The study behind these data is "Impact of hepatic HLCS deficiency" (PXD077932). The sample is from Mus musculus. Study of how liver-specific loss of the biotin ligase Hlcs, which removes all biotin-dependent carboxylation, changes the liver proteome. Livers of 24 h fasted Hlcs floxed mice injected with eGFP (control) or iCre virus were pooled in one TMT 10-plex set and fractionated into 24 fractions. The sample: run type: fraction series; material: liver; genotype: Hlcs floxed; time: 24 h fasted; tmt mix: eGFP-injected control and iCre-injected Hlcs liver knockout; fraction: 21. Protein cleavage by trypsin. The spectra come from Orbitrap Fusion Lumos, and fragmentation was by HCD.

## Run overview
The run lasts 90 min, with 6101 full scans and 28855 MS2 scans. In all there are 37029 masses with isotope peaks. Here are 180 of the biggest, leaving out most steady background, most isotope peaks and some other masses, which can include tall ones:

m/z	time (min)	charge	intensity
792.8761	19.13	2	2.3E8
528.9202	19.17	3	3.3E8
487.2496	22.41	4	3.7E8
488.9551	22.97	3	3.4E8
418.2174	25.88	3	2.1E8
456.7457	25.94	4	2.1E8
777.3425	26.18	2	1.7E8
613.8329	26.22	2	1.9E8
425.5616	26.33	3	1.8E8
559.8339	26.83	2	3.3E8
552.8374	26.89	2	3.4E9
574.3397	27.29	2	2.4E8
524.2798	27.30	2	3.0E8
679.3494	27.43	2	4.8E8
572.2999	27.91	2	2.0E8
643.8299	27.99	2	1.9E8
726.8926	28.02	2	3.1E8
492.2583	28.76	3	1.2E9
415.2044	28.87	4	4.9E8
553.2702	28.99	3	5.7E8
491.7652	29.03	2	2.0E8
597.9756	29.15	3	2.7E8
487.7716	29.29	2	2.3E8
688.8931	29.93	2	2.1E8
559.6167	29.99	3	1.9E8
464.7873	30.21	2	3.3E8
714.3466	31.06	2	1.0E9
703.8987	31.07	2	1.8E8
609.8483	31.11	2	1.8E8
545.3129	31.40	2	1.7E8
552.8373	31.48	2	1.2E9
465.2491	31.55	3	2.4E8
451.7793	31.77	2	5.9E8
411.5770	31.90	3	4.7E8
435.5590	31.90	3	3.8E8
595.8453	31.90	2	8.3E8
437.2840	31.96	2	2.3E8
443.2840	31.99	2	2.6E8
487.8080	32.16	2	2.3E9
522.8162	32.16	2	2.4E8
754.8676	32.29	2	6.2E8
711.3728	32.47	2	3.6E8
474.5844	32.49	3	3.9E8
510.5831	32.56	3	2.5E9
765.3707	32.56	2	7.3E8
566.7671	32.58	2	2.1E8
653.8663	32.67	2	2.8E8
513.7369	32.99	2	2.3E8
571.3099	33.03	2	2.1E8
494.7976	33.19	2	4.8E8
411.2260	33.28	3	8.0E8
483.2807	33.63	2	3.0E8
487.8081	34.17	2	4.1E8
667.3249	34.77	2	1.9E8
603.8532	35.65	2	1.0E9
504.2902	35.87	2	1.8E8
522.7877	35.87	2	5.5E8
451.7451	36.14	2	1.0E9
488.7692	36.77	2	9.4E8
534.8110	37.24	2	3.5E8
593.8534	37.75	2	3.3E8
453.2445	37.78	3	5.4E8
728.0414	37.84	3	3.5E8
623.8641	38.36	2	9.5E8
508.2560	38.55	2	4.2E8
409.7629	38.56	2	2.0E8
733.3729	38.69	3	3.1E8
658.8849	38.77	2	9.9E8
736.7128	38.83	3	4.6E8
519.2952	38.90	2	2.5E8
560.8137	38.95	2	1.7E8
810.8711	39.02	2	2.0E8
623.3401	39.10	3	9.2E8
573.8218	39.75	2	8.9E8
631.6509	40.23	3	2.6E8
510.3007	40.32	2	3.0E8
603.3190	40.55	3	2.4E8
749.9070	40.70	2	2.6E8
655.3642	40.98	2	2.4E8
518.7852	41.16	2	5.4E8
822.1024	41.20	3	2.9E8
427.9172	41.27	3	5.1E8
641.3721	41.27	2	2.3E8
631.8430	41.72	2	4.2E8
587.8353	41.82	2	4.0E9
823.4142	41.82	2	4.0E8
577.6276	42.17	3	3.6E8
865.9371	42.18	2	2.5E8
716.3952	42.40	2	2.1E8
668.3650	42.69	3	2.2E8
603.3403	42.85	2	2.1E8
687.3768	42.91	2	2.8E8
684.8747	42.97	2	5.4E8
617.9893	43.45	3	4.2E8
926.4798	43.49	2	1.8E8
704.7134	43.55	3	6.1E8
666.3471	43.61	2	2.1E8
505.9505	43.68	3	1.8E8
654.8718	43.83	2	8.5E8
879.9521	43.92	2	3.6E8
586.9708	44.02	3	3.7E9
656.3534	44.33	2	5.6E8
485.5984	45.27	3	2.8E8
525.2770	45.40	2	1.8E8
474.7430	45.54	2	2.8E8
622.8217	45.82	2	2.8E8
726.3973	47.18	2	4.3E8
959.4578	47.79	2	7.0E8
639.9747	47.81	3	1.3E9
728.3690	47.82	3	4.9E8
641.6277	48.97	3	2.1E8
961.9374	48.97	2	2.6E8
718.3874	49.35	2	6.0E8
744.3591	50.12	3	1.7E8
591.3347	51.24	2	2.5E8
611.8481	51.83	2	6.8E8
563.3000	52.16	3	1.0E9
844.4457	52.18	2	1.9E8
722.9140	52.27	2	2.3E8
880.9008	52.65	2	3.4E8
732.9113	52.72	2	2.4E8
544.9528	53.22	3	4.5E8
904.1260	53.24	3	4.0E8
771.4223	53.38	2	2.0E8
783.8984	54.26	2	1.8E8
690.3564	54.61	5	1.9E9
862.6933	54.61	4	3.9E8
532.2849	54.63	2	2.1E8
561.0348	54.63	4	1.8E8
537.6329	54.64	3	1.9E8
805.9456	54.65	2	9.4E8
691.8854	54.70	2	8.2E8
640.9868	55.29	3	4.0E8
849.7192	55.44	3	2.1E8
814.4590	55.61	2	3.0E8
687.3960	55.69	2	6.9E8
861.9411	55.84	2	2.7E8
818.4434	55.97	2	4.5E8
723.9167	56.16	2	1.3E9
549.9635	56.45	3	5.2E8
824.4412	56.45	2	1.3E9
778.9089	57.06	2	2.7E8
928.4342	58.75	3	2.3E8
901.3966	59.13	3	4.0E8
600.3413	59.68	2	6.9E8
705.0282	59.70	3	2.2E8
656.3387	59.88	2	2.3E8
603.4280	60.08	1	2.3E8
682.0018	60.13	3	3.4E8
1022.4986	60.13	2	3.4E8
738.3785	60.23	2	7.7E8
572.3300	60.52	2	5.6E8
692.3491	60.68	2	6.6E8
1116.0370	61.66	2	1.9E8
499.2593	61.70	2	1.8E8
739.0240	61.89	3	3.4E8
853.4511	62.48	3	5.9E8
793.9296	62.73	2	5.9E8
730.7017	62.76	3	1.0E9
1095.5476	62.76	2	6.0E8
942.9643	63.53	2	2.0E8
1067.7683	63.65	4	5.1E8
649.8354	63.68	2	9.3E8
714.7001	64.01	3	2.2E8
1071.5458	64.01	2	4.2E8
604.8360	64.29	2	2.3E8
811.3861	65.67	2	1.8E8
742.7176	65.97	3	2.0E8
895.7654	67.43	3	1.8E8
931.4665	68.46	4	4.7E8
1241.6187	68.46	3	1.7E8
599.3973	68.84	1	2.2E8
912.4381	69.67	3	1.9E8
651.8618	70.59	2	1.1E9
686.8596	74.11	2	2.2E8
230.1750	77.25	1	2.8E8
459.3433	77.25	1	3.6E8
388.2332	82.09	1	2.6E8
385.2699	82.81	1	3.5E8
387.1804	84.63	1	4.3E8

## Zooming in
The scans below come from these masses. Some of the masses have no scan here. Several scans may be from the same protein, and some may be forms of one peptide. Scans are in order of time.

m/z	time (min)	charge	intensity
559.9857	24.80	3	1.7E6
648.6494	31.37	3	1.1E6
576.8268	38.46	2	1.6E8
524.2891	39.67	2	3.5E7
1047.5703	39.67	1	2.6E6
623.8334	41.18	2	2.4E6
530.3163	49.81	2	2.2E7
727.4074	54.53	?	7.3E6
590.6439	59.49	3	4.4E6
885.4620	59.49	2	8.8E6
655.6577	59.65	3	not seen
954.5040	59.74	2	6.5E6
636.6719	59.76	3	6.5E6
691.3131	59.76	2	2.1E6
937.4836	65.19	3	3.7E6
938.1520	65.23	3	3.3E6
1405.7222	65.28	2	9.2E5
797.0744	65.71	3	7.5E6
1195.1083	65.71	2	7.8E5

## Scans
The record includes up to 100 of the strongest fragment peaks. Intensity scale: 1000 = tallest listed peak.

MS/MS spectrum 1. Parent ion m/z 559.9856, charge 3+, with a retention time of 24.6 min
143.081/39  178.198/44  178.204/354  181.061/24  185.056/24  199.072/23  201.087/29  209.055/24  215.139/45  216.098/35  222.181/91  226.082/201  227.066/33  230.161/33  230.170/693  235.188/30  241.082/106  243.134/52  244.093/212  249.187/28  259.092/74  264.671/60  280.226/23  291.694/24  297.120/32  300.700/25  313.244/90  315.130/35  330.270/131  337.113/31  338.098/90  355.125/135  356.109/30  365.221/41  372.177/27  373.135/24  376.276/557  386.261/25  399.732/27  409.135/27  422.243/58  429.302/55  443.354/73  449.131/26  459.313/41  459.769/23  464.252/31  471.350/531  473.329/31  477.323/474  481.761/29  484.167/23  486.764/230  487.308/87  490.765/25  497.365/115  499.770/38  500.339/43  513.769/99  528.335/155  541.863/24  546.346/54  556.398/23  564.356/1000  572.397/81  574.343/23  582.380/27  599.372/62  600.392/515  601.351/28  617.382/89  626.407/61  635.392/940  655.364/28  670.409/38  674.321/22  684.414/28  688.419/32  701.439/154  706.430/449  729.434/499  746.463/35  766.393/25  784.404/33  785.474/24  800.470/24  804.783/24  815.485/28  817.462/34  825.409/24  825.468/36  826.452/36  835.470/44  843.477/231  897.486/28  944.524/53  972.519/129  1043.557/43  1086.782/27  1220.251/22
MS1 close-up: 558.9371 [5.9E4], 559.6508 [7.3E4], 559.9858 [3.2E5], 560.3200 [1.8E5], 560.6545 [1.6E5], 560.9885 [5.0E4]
ID: K(tmt)LEENEAASTK(tmt) - 0.95
Peak assignments: 564.356 = y3, 635.392 = y4, 230.170 = intact tag, 376.276 = y1, 471.350 = b2, 600.392 = b3, 729.434 = b4, 477.323 = y2, 706.430 = y5, 843.477 = b5, 486.764 = b6^2+, 244.093 = internal EN, 226.082 = internal EN-18, 701.439 = a4, 355.125 = internal EEN-18, 330.270 = a1, 972.519 = b6, 241.082 = internal EE-18, 513.769 = b7-17^2+, 617.382 = y4-18, 572.397 = a3, 259.092 = internal EE, 443.354 = a2, 422.243 = b5^2+, 546.346 = y3-18, 944.524 = a6, 243.134 = internal LE, 215.139 = internal LE-28, 835.470 = y6, 1043.557 = b7, 365.221 = b4^2+, 459.313 = y2-18, 143.081 = internal AA, 826.452 = b5-17, 825.468 = b5-18, 216.098 = internal EN-28, 315.130 = internal NEA, 817.462 = y6-18, 230.161 = y2-18^2+, 297.120 = internal NEA-18, 688.419 = y5-18, 201.087 = internal EA, 815.485 = a5, 582.380 = b3-18, 372.177 = internal LEE, 300.700 = b3^2+, 291.694 = b3-18^2+, 373.135 = internal EEN

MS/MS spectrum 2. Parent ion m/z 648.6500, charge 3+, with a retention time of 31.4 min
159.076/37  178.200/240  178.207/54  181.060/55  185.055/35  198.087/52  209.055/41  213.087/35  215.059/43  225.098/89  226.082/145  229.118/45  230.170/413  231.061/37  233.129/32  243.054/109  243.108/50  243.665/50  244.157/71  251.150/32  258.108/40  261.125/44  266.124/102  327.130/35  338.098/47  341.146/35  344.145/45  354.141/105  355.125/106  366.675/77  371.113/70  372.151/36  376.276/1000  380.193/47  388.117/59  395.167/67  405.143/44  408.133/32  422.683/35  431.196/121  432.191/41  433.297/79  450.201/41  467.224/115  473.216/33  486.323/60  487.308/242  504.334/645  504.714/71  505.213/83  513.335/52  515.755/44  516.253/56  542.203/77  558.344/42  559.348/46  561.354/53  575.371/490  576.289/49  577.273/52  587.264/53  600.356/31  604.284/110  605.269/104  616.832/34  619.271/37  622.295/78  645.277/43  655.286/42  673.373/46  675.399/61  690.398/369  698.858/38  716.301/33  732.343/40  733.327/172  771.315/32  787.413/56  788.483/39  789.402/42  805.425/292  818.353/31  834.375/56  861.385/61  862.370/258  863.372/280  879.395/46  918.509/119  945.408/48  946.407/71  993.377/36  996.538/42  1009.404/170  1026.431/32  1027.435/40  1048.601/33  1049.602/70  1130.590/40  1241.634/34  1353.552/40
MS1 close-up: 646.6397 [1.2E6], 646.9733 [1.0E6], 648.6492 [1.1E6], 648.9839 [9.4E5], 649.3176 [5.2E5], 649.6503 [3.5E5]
ID: QNELHQEM(ox)LDDAQK(tmt) - 0.99
Peak assignments: 376.276 = y1, 504.334 = y2, 575.371 = y3, 230.170 = intact tag, 690.398 = y4, 805.425 = y5, 863.372 = b7-17 iso1, 862.370 = b7-17, 487.308 = y2-17, 733.327 = b6-17, 1009.404 = b8-17, 226.082 = b2-17, 431.196 = b7-18^2+, 918.509 = y6, 467.224 = b4-18, 604.284 = b5-18, 355.125 = b3-17, 354.141 = b3-18, 605.269 = b5-17, 266.124 = internal HQ, 225.098 = b2-18, 505.213 = b8-18^2+ iso1, 622.295 = b5, 366.675 = b6-18^2+, 542.203 = internal HQEM(ox), 504.714 = b8-18^2+, 244.157 = y2-17^2+, 395.167 = internal HQE, 861.385 = b7-18, 486.323 = y2-18, 787.413 = y5-18, 243.108 = b2, 380.193 = internal ELH, 879.395 = b7, 673.373 = y4-17, 344.145 = internal LDD, 229.118 = internal LD, 261.125 = internal M(ox)L, 405.143 = internal QEM(ox), 558.344 = y3-17, 1130.590 = y8-64, 732.343 = b6-18, 258.108 = internal QE, 1027.435 = b8 iso1, 231.061 = internal DD, 372.151 = b3, 1026.431 = b8, 251.150 = internal LH

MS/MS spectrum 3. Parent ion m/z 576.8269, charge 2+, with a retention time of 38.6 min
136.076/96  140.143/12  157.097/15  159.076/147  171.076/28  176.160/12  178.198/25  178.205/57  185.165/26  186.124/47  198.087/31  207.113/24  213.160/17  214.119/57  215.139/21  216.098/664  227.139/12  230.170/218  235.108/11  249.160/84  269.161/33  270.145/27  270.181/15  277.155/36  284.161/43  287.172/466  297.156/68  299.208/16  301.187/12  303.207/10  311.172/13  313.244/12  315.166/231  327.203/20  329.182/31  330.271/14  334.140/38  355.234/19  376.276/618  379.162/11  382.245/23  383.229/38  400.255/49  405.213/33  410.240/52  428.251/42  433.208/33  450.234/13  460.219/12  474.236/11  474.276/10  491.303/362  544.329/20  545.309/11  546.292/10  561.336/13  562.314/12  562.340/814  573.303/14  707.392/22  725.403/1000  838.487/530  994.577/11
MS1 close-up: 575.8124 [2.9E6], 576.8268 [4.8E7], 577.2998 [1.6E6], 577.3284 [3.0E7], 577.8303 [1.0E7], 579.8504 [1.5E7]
ID: TGGVLYADK(tmt) - 0.99
Peak assignments: 725.403 = y4, 562.340 = y3, 216.098 = b3, 376.276 = y1, 838.487 = y5, 287.172 = a4, 491.303 = y2, 315.166 = b4, 230.170 = intact tag, 159.076 = b2, 136.076 = Y immonium, 249.160 = internal LY-28, 297.156 = b4-18, 214.119 = internal GGV, 410.240 = b5-18, 400.255 = a5, 428.251 = b5, 277.155 = internal LY, 198.087 = b3-18, 185.165 = internal VL-28, 207.113 = internal YA-28, 707.392 = y4-18, 544.329 = y3-18, 327.203 = internal GGVL, 213.160 = internal VL, 157.097 = internal GV, 270.181 = internal GVL, 573.303 = b6-18, 994.577 = y7, 235.108 = internal YA, 545.309 = y3-17, 474.276 = y2-17

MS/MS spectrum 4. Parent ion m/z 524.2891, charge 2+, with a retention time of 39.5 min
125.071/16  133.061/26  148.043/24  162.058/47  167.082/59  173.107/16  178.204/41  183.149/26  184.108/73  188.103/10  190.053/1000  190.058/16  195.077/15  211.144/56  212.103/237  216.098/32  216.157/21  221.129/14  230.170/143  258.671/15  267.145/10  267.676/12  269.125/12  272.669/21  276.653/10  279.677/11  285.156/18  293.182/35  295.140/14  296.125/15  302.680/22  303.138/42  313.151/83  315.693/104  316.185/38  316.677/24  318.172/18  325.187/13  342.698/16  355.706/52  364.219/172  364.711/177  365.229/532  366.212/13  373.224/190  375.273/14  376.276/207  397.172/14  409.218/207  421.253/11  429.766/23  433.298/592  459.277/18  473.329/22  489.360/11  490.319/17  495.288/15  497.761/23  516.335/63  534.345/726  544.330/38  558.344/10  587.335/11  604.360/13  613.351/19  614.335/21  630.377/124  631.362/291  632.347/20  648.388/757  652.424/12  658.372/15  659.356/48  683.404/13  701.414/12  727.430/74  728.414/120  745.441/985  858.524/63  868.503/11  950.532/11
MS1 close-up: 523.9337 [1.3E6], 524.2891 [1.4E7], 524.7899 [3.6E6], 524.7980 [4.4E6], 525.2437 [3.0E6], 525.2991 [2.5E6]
ID: (ac)-M(ox)LPNTGK(tmt) - 0.99
Peak assignments: 190.053 = b1, 745.441 = y5, 648.388 = y4, 534.345 = y3, 433.298 = y2, 631.362 = y4-17, 212.103 = internal PN, 376.276 = y1, 373.224 = y5^2+, 364.711 = y5-17^2+, 364.219 = y5-18^2+, 230.170 = intact tag, 630.377 = y4-18, 728.414 = y5-17, 315.693 = y4-18^2+, 313.151 = internal PNT, 727.430 = y5-18, 184.108 = internal PN-28, 516.335 = y3-18, 858.524 = y6, 211.144 = internal LP, 162.058 = a1, 303.138 = b2, 316.185 = y4-17^2+, 216.098 = internal NT, 183.149 = internal LP-28, 429.766 = y6^2+, 295.140 = internal PNT-18, 325.187 = internal LPN, 421.253 = y6-17^2+, 188.103 = internal NT-28

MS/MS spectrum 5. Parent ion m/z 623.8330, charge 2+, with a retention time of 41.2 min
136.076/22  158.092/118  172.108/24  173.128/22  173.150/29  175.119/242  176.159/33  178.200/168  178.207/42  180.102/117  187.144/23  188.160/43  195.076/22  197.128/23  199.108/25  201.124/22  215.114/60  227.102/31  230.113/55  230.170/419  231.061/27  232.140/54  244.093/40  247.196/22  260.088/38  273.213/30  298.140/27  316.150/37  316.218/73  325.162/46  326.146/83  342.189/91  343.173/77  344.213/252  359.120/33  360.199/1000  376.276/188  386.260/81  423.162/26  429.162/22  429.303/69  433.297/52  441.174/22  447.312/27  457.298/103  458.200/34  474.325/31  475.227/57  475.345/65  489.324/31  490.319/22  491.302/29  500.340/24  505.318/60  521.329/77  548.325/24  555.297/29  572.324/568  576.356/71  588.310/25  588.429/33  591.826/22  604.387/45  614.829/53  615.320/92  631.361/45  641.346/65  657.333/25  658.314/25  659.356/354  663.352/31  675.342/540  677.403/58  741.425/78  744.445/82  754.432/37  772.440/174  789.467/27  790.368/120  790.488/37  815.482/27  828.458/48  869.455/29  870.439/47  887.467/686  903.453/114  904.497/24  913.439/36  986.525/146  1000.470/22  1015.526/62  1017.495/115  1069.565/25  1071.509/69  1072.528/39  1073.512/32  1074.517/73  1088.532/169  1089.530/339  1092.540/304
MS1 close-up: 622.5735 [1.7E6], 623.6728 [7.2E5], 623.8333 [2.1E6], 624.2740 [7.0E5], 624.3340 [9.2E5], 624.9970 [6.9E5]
ID: (tmt)-NLDSLDQGR - 0.99
Peak assignments: 360.199 = y3, 887.467 = b6, 572.324 = b3, 675.342 = y6, 230.170 = intact tag, 659.356 = b4, 344.213 = b1, 175.119 = y1, 772.440 = b5, 790.368 = y7, 158.092 = y1-17, 903.453 = y8, 457.298 = b2, 615.320 = parent-17^2+, 342.189 = y3-18, 744.445 = a5, 343.173 = y3-17, 316.218 = a1, 429.303 = a2, 641.346 = b4-18, 1015.526 = b7, 215.114 = y2-17, 475.227 = y4, 232.140 = y2, 614.829 = parent-18^2+, 870.439 = b6-17, 631.361 = a4, 244.093 = internal DQ, 316.150 = internal LDS, 754.432 = b5-18, 458.200 = y4-17, 869.455 = b6-18, 555.297 = b3-17, 298.140 = internal LDS-18, 588.310 = y5, 657.333 = y6-18, 658.314 = y6-17, 201.124 = internal SL, 173.128 = internal SL-28

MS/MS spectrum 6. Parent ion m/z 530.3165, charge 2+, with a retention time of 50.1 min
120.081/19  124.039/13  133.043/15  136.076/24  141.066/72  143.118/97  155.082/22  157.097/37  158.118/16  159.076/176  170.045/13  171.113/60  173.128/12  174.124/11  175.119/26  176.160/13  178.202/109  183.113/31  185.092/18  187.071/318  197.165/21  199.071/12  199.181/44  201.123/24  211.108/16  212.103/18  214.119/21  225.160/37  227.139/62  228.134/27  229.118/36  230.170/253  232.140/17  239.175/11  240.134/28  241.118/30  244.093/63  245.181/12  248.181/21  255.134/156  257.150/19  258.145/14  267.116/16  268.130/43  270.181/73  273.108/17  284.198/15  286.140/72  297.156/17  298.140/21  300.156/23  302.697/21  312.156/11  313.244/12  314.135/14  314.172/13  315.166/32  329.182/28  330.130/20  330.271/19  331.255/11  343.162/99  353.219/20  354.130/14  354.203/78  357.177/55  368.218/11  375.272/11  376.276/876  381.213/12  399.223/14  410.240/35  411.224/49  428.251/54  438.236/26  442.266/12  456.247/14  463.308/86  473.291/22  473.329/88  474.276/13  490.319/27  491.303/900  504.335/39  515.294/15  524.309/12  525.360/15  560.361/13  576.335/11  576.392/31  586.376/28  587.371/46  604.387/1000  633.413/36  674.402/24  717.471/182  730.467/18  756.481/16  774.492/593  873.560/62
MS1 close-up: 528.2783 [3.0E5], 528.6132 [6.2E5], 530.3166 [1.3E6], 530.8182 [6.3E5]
ID: GEVGLLDK(tmt) - 0.99
Peak assignments: 604.387 = y3, 491.303 = y2, 376.276 = y1, 774.492 = y5, 187.071 = b2, 230.170 = intact tag, 717.471 = y4, 159.076 = a2, 343.162 = b4, 143.118 = internal GL-28, 270.181 = internal VGL, 286.140 = b3, 873.560 = y6, 171.113 = internal GL, 428.251 = a5, 268.130 = b3-18, 157.097 = internal VG, 229.118 = internal EV, 315.166 = a4, 586.376 = y3-18, 438.236 = b5-18, 201.123 = internal EV-28, 473.291 = y2-18, 211.108 = internal EV-18, 756.481 = y5-18, 284.198 = internal GLL, 456.247 = b5, 399.223 = internal EVGL, 258.145 = a3, 474.276 = y2-17

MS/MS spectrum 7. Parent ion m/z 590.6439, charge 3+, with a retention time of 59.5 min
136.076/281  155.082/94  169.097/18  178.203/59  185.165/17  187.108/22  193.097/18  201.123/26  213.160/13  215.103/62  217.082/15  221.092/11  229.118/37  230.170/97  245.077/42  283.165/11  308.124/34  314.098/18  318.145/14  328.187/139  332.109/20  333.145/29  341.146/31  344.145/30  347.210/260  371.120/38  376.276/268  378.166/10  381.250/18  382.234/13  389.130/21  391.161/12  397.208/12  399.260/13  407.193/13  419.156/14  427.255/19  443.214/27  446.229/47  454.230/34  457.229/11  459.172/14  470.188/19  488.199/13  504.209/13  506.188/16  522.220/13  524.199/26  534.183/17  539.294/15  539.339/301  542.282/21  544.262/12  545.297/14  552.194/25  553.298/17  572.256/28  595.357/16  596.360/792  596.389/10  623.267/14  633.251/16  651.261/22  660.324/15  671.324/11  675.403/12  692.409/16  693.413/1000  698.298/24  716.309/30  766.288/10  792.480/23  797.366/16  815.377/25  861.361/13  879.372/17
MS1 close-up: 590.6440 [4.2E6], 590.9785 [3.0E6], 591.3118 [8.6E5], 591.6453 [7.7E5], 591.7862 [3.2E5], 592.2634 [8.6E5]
ID: VDLVDESGYVPGYK(tmt) - 0.99
Peak assignments: 693.413 = y4, 596.360 = y3, 539.339 = y2, 136.076 = Y immonium, 376.276 = y1, 347.210 = y4^2+, 328.187 = b3, 230.170 = intact tag, 155.082 = internal PG, 215.103 = b2, 245.077 = internal DE, 229.118 = internal DL, 308.124 = internal SGY, 344.145 = internal VDE, 443.214 = internal DLVD, 201.123 = internal DL-28, 815.377 = b8, 792.480 = y5, 187.108 = a2, 542.282 = b5, 389.130 = internal DESG, 332.109 = internal DES, 427.255 = b4, 193.097 = internal GY-28, 314.098 = internal DES-18, 185.165 = internal LV-28, 797.366 = b8-18, 217.082 = internal ES, 318.145 = internal PGY, 399.260 = a4, 407.193 = internal SGYV, 213.160 = internal LV, 675.403 = y4-18, 221.092 = internal GY, 457.229 = internal LVDE, 671.324 = b6

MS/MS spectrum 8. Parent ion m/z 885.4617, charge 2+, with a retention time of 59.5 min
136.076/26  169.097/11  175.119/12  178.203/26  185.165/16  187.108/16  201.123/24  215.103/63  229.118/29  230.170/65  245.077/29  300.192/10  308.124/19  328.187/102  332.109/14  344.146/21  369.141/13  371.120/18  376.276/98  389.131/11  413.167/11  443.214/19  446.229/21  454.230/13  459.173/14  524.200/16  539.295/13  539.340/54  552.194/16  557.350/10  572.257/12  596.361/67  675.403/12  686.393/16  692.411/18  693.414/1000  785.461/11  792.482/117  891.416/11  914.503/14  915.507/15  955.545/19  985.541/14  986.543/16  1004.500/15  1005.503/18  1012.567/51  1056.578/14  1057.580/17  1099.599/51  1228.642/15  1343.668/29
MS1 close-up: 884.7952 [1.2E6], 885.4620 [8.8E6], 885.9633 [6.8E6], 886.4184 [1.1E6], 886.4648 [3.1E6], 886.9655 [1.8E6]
Same neutral mass as scan 7, in a different charge state and at about the same time. Shared peaks include that scan's b2, b3, y1, y2, y3, y4 and y5.
ID: VDLVDESGYVPGYK(tmt) - 0.99
Peak assignments: 693.414 = y4, 792.482 = y5, 328.187 = b3, 376.276 = y1, 596.361 = y3, 230.170 = intact tag, 215.103 = b2, 539.340 = y2, 1099.599 = y8, 1012.567 = y7, 229.118 = internal DL, 1343.668 = y10, 245.077 = internal DE, 136.076 = Y immonium, 201.123 = internal DL-28, 344.146 = internal VDE, 308.124 = internal SGY, 443.214 = internal DLVD, 955.545 = y6, 187.108 = a2, 1228.642 = y9, 332.109 = internal DES, 675.403 = y4-18, 389.131 = internal DESG, 300.192 = a3

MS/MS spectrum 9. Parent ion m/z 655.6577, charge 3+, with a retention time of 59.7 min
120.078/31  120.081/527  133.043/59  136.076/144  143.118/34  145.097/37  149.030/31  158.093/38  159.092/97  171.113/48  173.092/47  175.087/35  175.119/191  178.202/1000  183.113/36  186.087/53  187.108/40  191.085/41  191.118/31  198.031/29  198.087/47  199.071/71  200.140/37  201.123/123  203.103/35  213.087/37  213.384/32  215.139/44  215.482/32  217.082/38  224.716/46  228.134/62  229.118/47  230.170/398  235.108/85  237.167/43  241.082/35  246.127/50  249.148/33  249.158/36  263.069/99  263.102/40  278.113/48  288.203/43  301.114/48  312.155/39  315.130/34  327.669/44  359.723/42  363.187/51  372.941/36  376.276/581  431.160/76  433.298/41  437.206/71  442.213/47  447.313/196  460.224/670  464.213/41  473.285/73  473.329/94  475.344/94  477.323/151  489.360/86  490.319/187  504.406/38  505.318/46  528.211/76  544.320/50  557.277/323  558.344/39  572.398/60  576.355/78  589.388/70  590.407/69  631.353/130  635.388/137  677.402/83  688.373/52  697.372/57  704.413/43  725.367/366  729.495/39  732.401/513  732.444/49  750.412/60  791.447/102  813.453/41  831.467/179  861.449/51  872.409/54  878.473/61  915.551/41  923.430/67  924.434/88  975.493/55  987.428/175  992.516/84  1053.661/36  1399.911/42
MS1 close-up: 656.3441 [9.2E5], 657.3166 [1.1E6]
ID: (tmt)-DDPPAM(ox)DFVTSAANLR - 0.99
Peak assignments: 460.224 = b2, 120.081 = F immonium, 732.401 = y7, 230.170 = intact tag, 725.367 = b5, 557.277 = b3, 175.119 = y1, 831.467 = y8, 987.428 = b7, 631.353 = y6, 431.160 = internal PAM(ox)D, 528.211 = internal PPAM(ox)D, 473.285 = y4, 923.430 = b7-64, 697.372 = a5, 872.409 = b6, 544.320 = y5, 442.213 = b2-18, 288.203 = y2, 813.453 = y8-18, 158.093 = y1-17

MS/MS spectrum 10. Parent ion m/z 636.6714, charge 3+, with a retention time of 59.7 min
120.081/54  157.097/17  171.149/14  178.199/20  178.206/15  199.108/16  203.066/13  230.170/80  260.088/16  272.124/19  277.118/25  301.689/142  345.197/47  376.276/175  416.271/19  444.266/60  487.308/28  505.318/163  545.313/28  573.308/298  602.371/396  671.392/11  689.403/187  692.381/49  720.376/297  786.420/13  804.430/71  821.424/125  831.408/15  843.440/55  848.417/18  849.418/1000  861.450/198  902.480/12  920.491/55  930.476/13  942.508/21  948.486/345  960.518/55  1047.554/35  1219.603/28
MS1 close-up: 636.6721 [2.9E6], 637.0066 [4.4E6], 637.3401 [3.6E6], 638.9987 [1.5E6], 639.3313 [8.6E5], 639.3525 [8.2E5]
ID: (tmt)-DVEFEVVGDSPEK(tmt) - 0.99
Peak assignments: 849.418 = b5, 602.371 = y3, 948.486 = b6, 573.308 = b3, 720.376 = b4, 861.450 = y6, 689.403 = y4, 376.276 = y1, 505.318 = y2, 301.689 = y3^2+, 821.424 = a5, 230.170 = intact tag, 804.430 = y5, 444.266 = b2, 843.440 = y6-18, 920.491 = a6, 960.518 = y7, 120.081 = F immonium, 692.381 = a4, 345.197 = b1, 1047.554 = b7, 487.308 = y2-18, 545.313 = a3, 1219.603 = b9, 277.118 = internal EF, 942.508 = y7-18, 272.124 = internal VGD, 416.271 = a2, 157.097 = internal VG, 260.088 = internal GDS, 831.408 = b5-18, 786.420 = y5-18, 930.476 = b6-18, 203.066 = internal DS, 671.392 = y4-18

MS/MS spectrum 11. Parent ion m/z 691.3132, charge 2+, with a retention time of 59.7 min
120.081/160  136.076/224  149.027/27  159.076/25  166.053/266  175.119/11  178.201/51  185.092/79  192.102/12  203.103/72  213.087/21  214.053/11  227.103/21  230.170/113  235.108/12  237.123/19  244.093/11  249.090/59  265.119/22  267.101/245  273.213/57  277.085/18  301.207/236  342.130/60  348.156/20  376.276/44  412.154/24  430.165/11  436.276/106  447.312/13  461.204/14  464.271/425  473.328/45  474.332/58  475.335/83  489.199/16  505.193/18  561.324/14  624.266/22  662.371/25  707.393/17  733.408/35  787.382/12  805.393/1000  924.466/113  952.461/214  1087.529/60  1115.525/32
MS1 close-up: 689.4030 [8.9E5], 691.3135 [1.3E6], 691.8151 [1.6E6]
ID: (tmt)-AYPEDFYTM(ox) - 0.99
Peak assignments: 805.393 = b5, 464.271 = b2, 166.053 = y1, 267.101 = y2, 301.207 = b1, 136.076 = Y immonium, 952.461 = b6, 120.081 = F immonium, 924.466 = a6, 230.170 = intact tag, 436.276 = a2, 203.103 = y2-64, 1087.529 = a7, 342.130 = internal PED, 249.090 = y2-18, 273.213 = a1, 1115.525 = b7, 412.154 = y3-18, 265.119 = internal YT, 227.103 = internal PE, 237.123 = internal YT-28, 505.193 = internal YPED, 489.199 = internal PEDF, 561.324 = b3, 787.382 = b5-18, 430.165 = y3

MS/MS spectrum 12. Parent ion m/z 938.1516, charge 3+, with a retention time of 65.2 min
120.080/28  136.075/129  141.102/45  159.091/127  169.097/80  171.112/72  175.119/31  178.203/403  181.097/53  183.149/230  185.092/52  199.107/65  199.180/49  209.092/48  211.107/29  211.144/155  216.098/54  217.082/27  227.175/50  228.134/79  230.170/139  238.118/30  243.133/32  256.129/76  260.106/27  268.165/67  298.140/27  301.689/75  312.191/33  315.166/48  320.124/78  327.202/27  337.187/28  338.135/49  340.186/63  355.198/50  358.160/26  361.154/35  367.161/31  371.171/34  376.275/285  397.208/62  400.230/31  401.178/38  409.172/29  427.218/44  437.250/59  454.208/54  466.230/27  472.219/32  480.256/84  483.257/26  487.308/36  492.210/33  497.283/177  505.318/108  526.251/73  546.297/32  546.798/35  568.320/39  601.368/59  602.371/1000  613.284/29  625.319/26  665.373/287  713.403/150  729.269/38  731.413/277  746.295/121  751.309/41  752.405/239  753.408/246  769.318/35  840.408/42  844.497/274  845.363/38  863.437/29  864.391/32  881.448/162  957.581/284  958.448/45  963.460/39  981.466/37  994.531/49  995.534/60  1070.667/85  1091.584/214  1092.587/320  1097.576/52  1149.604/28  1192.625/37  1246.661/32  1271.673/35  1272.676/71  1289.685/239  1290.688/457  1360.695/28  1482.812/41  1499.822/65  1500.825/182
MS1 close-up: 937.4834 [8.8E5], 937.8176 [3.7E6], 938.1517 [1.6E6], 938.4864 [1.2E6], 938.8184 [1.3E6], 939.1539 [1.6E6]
ID: (tmt)-SPAVEEPSWTPLPTPLESPAPPAGR - 0.90
Peak assignments: 665.373 = y7, 1289.685 = y13, 752.405 = y8, 1091.584 = y11, 497.283 = y5, 881.448 = y9, 713.403 = b5, 230.170 = intact tag, 159.091 = W immonium, 480.256 = y5-17, 256.129 = internal SPA, 526.251 = internal PAVEE, 268.165 = internal PAV, 1499.822 = y15, 340.186 = internal PLE, 397.208 = internal PAVE, 995.534 = y10 iso1, 994.531 = y10, 427.218 = internal PLES, 568.320 = y6, 1192.625 = y12, 1271.673 = y13-18, 546.798 = y11^2+ iso1, 371.171 = internal PSW, 312.191 = internal TPL, 472.219 = internal PSWT, 546.297 = y11^2+, 400.230 = y4, 175.119 = y1, 238.118 = internal SPA-18, 863.437 = y9-18, 337.187 = internal APPA, 625.319 = internal PTPLES, 358.160 = internal VEE

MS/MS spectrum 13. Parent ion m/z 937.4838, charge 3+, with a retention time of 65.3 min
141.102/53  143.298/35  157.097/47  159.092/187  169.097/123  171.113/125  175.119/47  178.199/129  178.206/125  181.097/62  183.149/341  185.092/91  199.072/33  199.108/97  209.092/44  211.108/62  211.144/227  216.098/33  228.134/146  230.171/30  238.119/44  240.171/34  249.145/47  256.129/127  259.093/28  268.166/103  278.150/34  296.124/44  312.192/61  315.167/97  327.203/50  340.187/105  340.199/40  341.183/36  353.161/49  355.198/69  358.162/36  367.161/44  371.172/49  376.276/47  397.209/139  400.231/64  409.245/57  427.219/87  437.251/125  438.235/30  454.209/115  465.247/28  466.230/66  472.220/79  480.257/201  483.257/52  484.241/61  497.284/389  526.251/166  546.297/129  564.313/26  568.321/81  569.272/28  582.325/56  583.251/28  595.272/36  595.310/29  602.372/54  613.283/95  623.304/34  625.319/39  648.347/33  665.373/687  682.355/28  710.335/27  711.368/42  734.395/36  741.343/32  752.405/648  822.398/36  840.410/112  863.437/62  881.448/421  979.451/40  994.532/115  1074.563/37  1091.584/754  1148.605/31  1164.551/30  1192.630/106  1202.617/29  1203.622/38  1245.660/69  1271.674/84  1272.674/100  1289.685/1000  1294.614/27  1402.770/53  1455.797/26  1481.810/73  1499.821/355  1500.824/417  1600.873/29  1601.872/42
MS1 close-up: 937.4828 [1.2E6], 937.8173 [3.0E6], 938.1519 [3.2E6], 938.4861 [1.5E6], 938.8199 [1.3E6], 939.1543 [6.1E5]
Against scan 12, this peptide measures about 2.00 Da lighter. Shared peaks include scan 12's y8, y9, y10, y11, y11^2+, y12, y13 and y15.
ID: VQSPAVEEPSWTPLPTPLESPAPPAGR - 0.99
Peak assignments: 1289.685 = y13, 1091.584 = y11, 665.373 = y7, 752.405 = y8, 881.448 = y9, 1500.824 = y15 iso1, 497.284 = y5, 1499.821 = y15, 183.149 = internal PL-28, 211.144 = internal PL, 480.257 = y5-17, 159.092 = W immonium, 526.251 = internal PAVEE, 228.134 = b2, 397.209 = internal PAVE, 546.297 = y11^2+, 256.129 = internal SPA, 171.113 = internal AV, 169.097 = internal PA, 994.532 = y10, 840.410 = b8, 1192.630 = y12, 340.187 = internal PLE, 268.166 = internal PAV, 1272.674 = y13-18 iso1, 199.108 = internal TP, 315.167 = b3, 185.092 = internal SP, 427.219 = internal PLES, 1271.674 = y13-18, 568.321 = y6, 472.220 = internal PSWT, 1481.810 = y15-18, 355.198 = internal SPAV, 466.230 = b5-17, 400.231 = y4, 211.108 = b2-17, 863.437 = y9-18, 181.097 = internal TP-18, 312.192 = internal TPL, 409.245 = internal TPLP, 582.325 = b6, 141.102 = internal PA-28, 1402.770 = y14, 483.257 = b5, 353.161 = internal PSW-18, 371.172 = internal PSW, 249.145 = y5^2+, 175.119 = y1, 157.097 = internal SP-28, 238.119 = internal SPA-18, 711.368 = b7, 1601.872 = y16 iso1, 625.319 = internal PTPLES, 1074.563 = y11-17, 734.395 = y8-18, 822.398 = b8-18, 358.162 = internal VEE, 623.304 = internal PAVEEP, 648.347 = y7-17, 216.098 = internal QS, 595.310 = internal PLESPA, 1600.873 = y16, 465.247 = b5-18, 259.093 = internal EE, 682.355 = internal PSWTPL, 569.272 = internal PSWTP, 564.313 = b6-18

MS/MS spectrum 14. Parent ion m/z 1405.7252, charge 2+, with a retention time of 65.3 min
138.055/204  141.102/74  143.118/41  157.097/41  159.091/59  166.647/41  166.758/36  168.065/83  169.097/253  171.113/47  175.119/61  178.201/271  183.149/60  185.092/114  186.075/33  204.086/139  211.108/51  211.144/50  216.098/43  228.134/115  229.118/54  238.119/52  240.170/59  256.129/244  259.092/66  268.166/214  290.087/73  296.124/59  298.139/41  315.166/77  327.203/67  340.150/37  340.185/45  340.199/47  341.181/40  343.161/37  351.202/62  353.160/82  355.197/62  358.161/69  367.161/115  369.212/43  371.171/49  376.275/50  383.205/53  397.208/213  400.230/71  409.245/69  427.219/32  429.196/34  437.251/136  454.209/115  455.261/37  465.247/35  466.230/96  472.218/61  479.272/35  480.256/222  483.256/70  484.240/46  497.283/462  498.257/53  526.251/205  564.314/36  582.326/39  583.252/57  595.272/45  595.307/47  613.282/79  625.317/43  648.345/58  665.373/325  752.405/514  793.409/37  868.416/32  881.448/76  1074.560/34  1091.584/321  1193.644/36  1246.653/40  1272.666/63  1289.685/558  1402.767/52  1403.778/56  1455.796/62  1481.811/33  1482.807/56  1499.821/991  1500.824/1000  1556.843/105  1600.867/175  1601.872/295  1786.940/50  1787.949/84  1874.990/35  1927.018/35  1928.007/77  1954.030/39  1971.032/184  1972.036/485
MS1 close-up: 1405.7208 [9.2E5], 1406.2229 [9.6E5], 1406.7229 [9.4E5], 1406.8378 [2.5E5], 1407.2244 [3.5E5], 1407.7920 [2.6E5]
Same neutral mass as scan 13, in a different charge state and at about the same time. The peaks in common include scan 13's y7, y8, y9, y11, y13, y14, y15 and y16.
ID: VQSPAVEEPSWTPLPTPLESPAPPAGR - 0.99
Peak assignments: 1500.824 = y15 iso1, 1499.821 = y15, 1289.685 = y13, 752.405 = y8, 497.283 = y5, 665.373 = y7, 1091.584 = y11, 1601.872 = y16 iso1, 169.097 = internal PA, 256.129 = internal SPA, 480.256 = y5-17, 268.166 = internal PAV, 397.208 = internal PAVE, 526.251 = internal PAVEE, 1971.032 = y19, 1600.867 = y16, 228.134 = b2, 185.092 = internal SP, 466.230 = b5-17, 1787.949 = y17 iso1, 353.160 = internal PSW-18, 315.166 = b3, 881.448 = y9, 141.102 = internal PA-28, 400.230 = y4, 483.256 = b5, 358.161 = internal VEE, 409.245 = internal TPLP, 259.092 = internal EE, 1272.666 = y13-17, 355.197 = internal SPAV, 472.218 = internal PSWT, 175.119 = y1, 183.149 = internal PL-28, 159.091 = W immonium, 648.345 = y7-17, 1403.778 = y14 iso1, 1482.807 = y15-17, 229.118 = internal VE, 383.205 = y4-17, 238.119 = internal SPA-18, 1402.767 = y14, 211.108 = b2-17, 211.144 = internal PL, 1786.940 = y17, 371.171 = internal PSW, 595.307 = internal PLESPA, 171.113 = internal AV, 340.185 = internal PLE, 216.098 = internal QS, 625.317 = internal PTPLES, 143.118 = internal AV-28, 298.139 = b3-17, 157.097 = internal SP-28, 582.326 = b6, 340.150 = internal VEE-18, 455.261 = a5, 564.314 = b6-18, 465.247 = b5-18, 429.196 = internal AVEE, 1074.560 = y11-17, 1481.811 = y15-18, 427.219 = internal PLES

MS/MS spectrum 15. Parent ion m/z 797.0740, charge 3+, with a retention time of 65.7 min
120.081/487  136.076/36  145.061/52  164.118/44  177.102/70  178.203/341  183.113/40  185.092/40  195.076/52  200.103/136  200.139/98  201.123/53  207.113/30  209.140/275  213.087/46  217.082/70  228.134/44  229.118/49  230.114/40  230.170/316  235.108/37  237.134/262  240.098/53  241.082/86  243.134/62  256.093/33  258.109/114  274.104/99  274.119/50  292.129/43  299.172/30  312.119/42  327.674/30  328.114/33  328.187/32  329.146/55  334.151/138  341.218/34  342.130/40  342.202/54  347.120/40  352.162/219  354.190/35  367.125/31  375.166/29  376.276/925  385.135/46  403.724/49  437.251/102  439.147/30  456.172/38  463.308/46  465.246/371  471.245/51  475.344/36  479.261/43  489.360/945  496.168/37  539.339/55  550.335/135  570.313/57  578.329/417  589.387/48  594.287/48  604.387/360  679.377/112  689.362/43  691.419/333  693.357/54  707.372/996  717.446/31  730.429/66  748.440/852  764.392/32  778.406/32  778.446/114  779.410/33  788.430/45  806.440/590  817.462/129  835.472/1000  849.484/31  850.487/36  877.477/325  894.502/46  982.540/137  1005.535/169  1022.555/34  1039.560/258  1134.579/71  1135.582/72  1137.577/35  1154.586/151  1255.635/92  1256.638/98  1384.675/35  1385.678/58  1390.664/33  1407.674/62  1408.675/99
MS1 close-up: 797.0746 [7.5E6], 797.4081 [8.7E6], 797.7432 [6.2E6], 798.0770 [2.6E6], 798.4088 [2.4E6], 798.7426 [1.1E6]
ID: HVDLLEVAQETDGFSGSDLK(tmt) - 0.99
Peak assignments: 835.472 = y6, 707.372 = b6, 489.360 = y2, 376.276 = y1, 748.440 = y5, 806.440 = b7, 120.081 = F immonium, 578.329 = b5, 465.246 = b4, 604.387 = y3, 691.419 = y4, 877.477 = b8, 230.170 = intact tag, 209.140 = a2, 237.134 = b2, 1039.560 = y8, 352.162 = b3, 1005.535 = b9, 1154.586 = y9, 334.151 = b3-18, 982.540 = y7, 200.103 = internal AQ, 550.335 = a5, 817.462 = y6-18, 258.109 = internal QE, 778.446 = a7, 679.377 = a6, 437.251 = a4, 274.104 = internal TDG, 1408.675 = b13 iso1, 1256.638 = y10 iso1, 1255.635 = y10, 1135.582 = b10 iso1, 1134.579 = b10, 217.082 = internal TD, 730.429 = y5-18, 243.134 = internal LE, 1407.674 = b13, 1385.678 = y11 iso1, 329.146 = internal AQE, 342.202 = internal DLL, 201.123 = internal DL-28, 240.098 = internal QE-18, 145.061 = internal SG, 471.245 = internal DLLE, 274.119 = internal GFS-18, 229.118 = internal DL, 403.724 = b7^2+, 788.430 = b7-18, 292.129 = internal GFS, 689.362 = b6-18, 230.114 = internal QE-28, 347.120 = internal SGSD, 235.108 = internal FS, 1384.675 = y11, 354.190 = b6^2+, 256.093 = internal TDG-18, 328.187 = internal VDL, 849.484 = a8, 207.113 = internal FS-28, 299.172 = internal VAQ

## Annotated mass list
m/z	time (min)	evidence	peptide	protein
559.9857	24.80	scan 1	K(tmt)LEENEAASTK(tmt)	Uba2
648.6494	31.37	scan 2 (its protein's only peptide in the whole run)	QNELHQEM(ox)LDDAQK(tmt)	Trip11 (rests on one peptide)
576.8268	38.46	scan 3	TGGVLYADK(tmt)	Pipox
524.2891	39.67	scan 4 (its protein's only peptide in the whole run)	(ac)-M(ox)LPNTGK(tmt)	Hsdl2 (rests on one peptide)
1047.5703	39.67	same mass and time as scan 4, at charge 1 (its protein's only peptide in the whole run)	(ac)-M(ox)LPNTGK(tmt)	Hsdl2 (rests on one peptide)
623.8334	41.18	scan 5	(tmt)-NLDSLDQGR	Nags
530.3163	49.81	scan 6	GEVGLLDK(tmt)	Pipox
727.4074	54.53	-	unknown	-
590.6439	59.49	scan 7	VDLVDESGYVPGYK(tmt)	Tppp
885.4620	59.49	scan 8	VDLVDESGYVPGYK(tmt)	Tppp
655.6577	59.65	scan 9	(tmt)-DDPPAM(ox)DFVTSAANLR	Uba2
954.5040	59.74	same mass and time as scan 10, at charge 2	(tmt)-DVEFEVVGDSPEK(tmt)	Uba2
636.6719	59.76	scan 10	(tmt)-DVEFEVVGDSPEK(tmt)	Uba2
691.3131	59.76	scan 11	(tmt)-AYPEDFYTM(ox)	Pipox
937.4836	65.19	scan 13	VQSPAVEEPSWTPLPTPLESPAPPAGR	Nags
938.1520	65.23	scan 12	(tmt)-SPAVEEPSWTPLPTPLESPAPPAGR	Nags
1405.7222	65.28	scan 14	VQSPAVEEPSWTPLPTPLESPAPPAGR	Nags
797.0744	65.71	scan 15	HVDLLEVAQETDGFSGSDLK(tmt)	Atad1
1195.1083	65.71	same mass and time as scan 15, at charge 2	HVDLLEVAQETDGFSGSDLK(tmt)	Atad1

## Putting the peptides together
- Scans 1, 9 and 10: 3 peptides of SUMO-activating enzyme subunit 2 (Uba2, Q9Z1F9). These scans cover residues 345-360, 539-551 and 611-621 of its 638 residues.
- Scans 3, 6 and 11: 3 peptides of Peroxisomal sarcosine oxidase (Pipox, Q9D826). These scans cover residues 58-66 and 137-153 of its 390 residues.
- Scans 5, 12, 13 and 14: 3 peptides of N-acetylglutamate synthase, mitochondrial (Nags, Q8R4H7). These scans cover residues 66-92 and 375-383 of its 527 residues.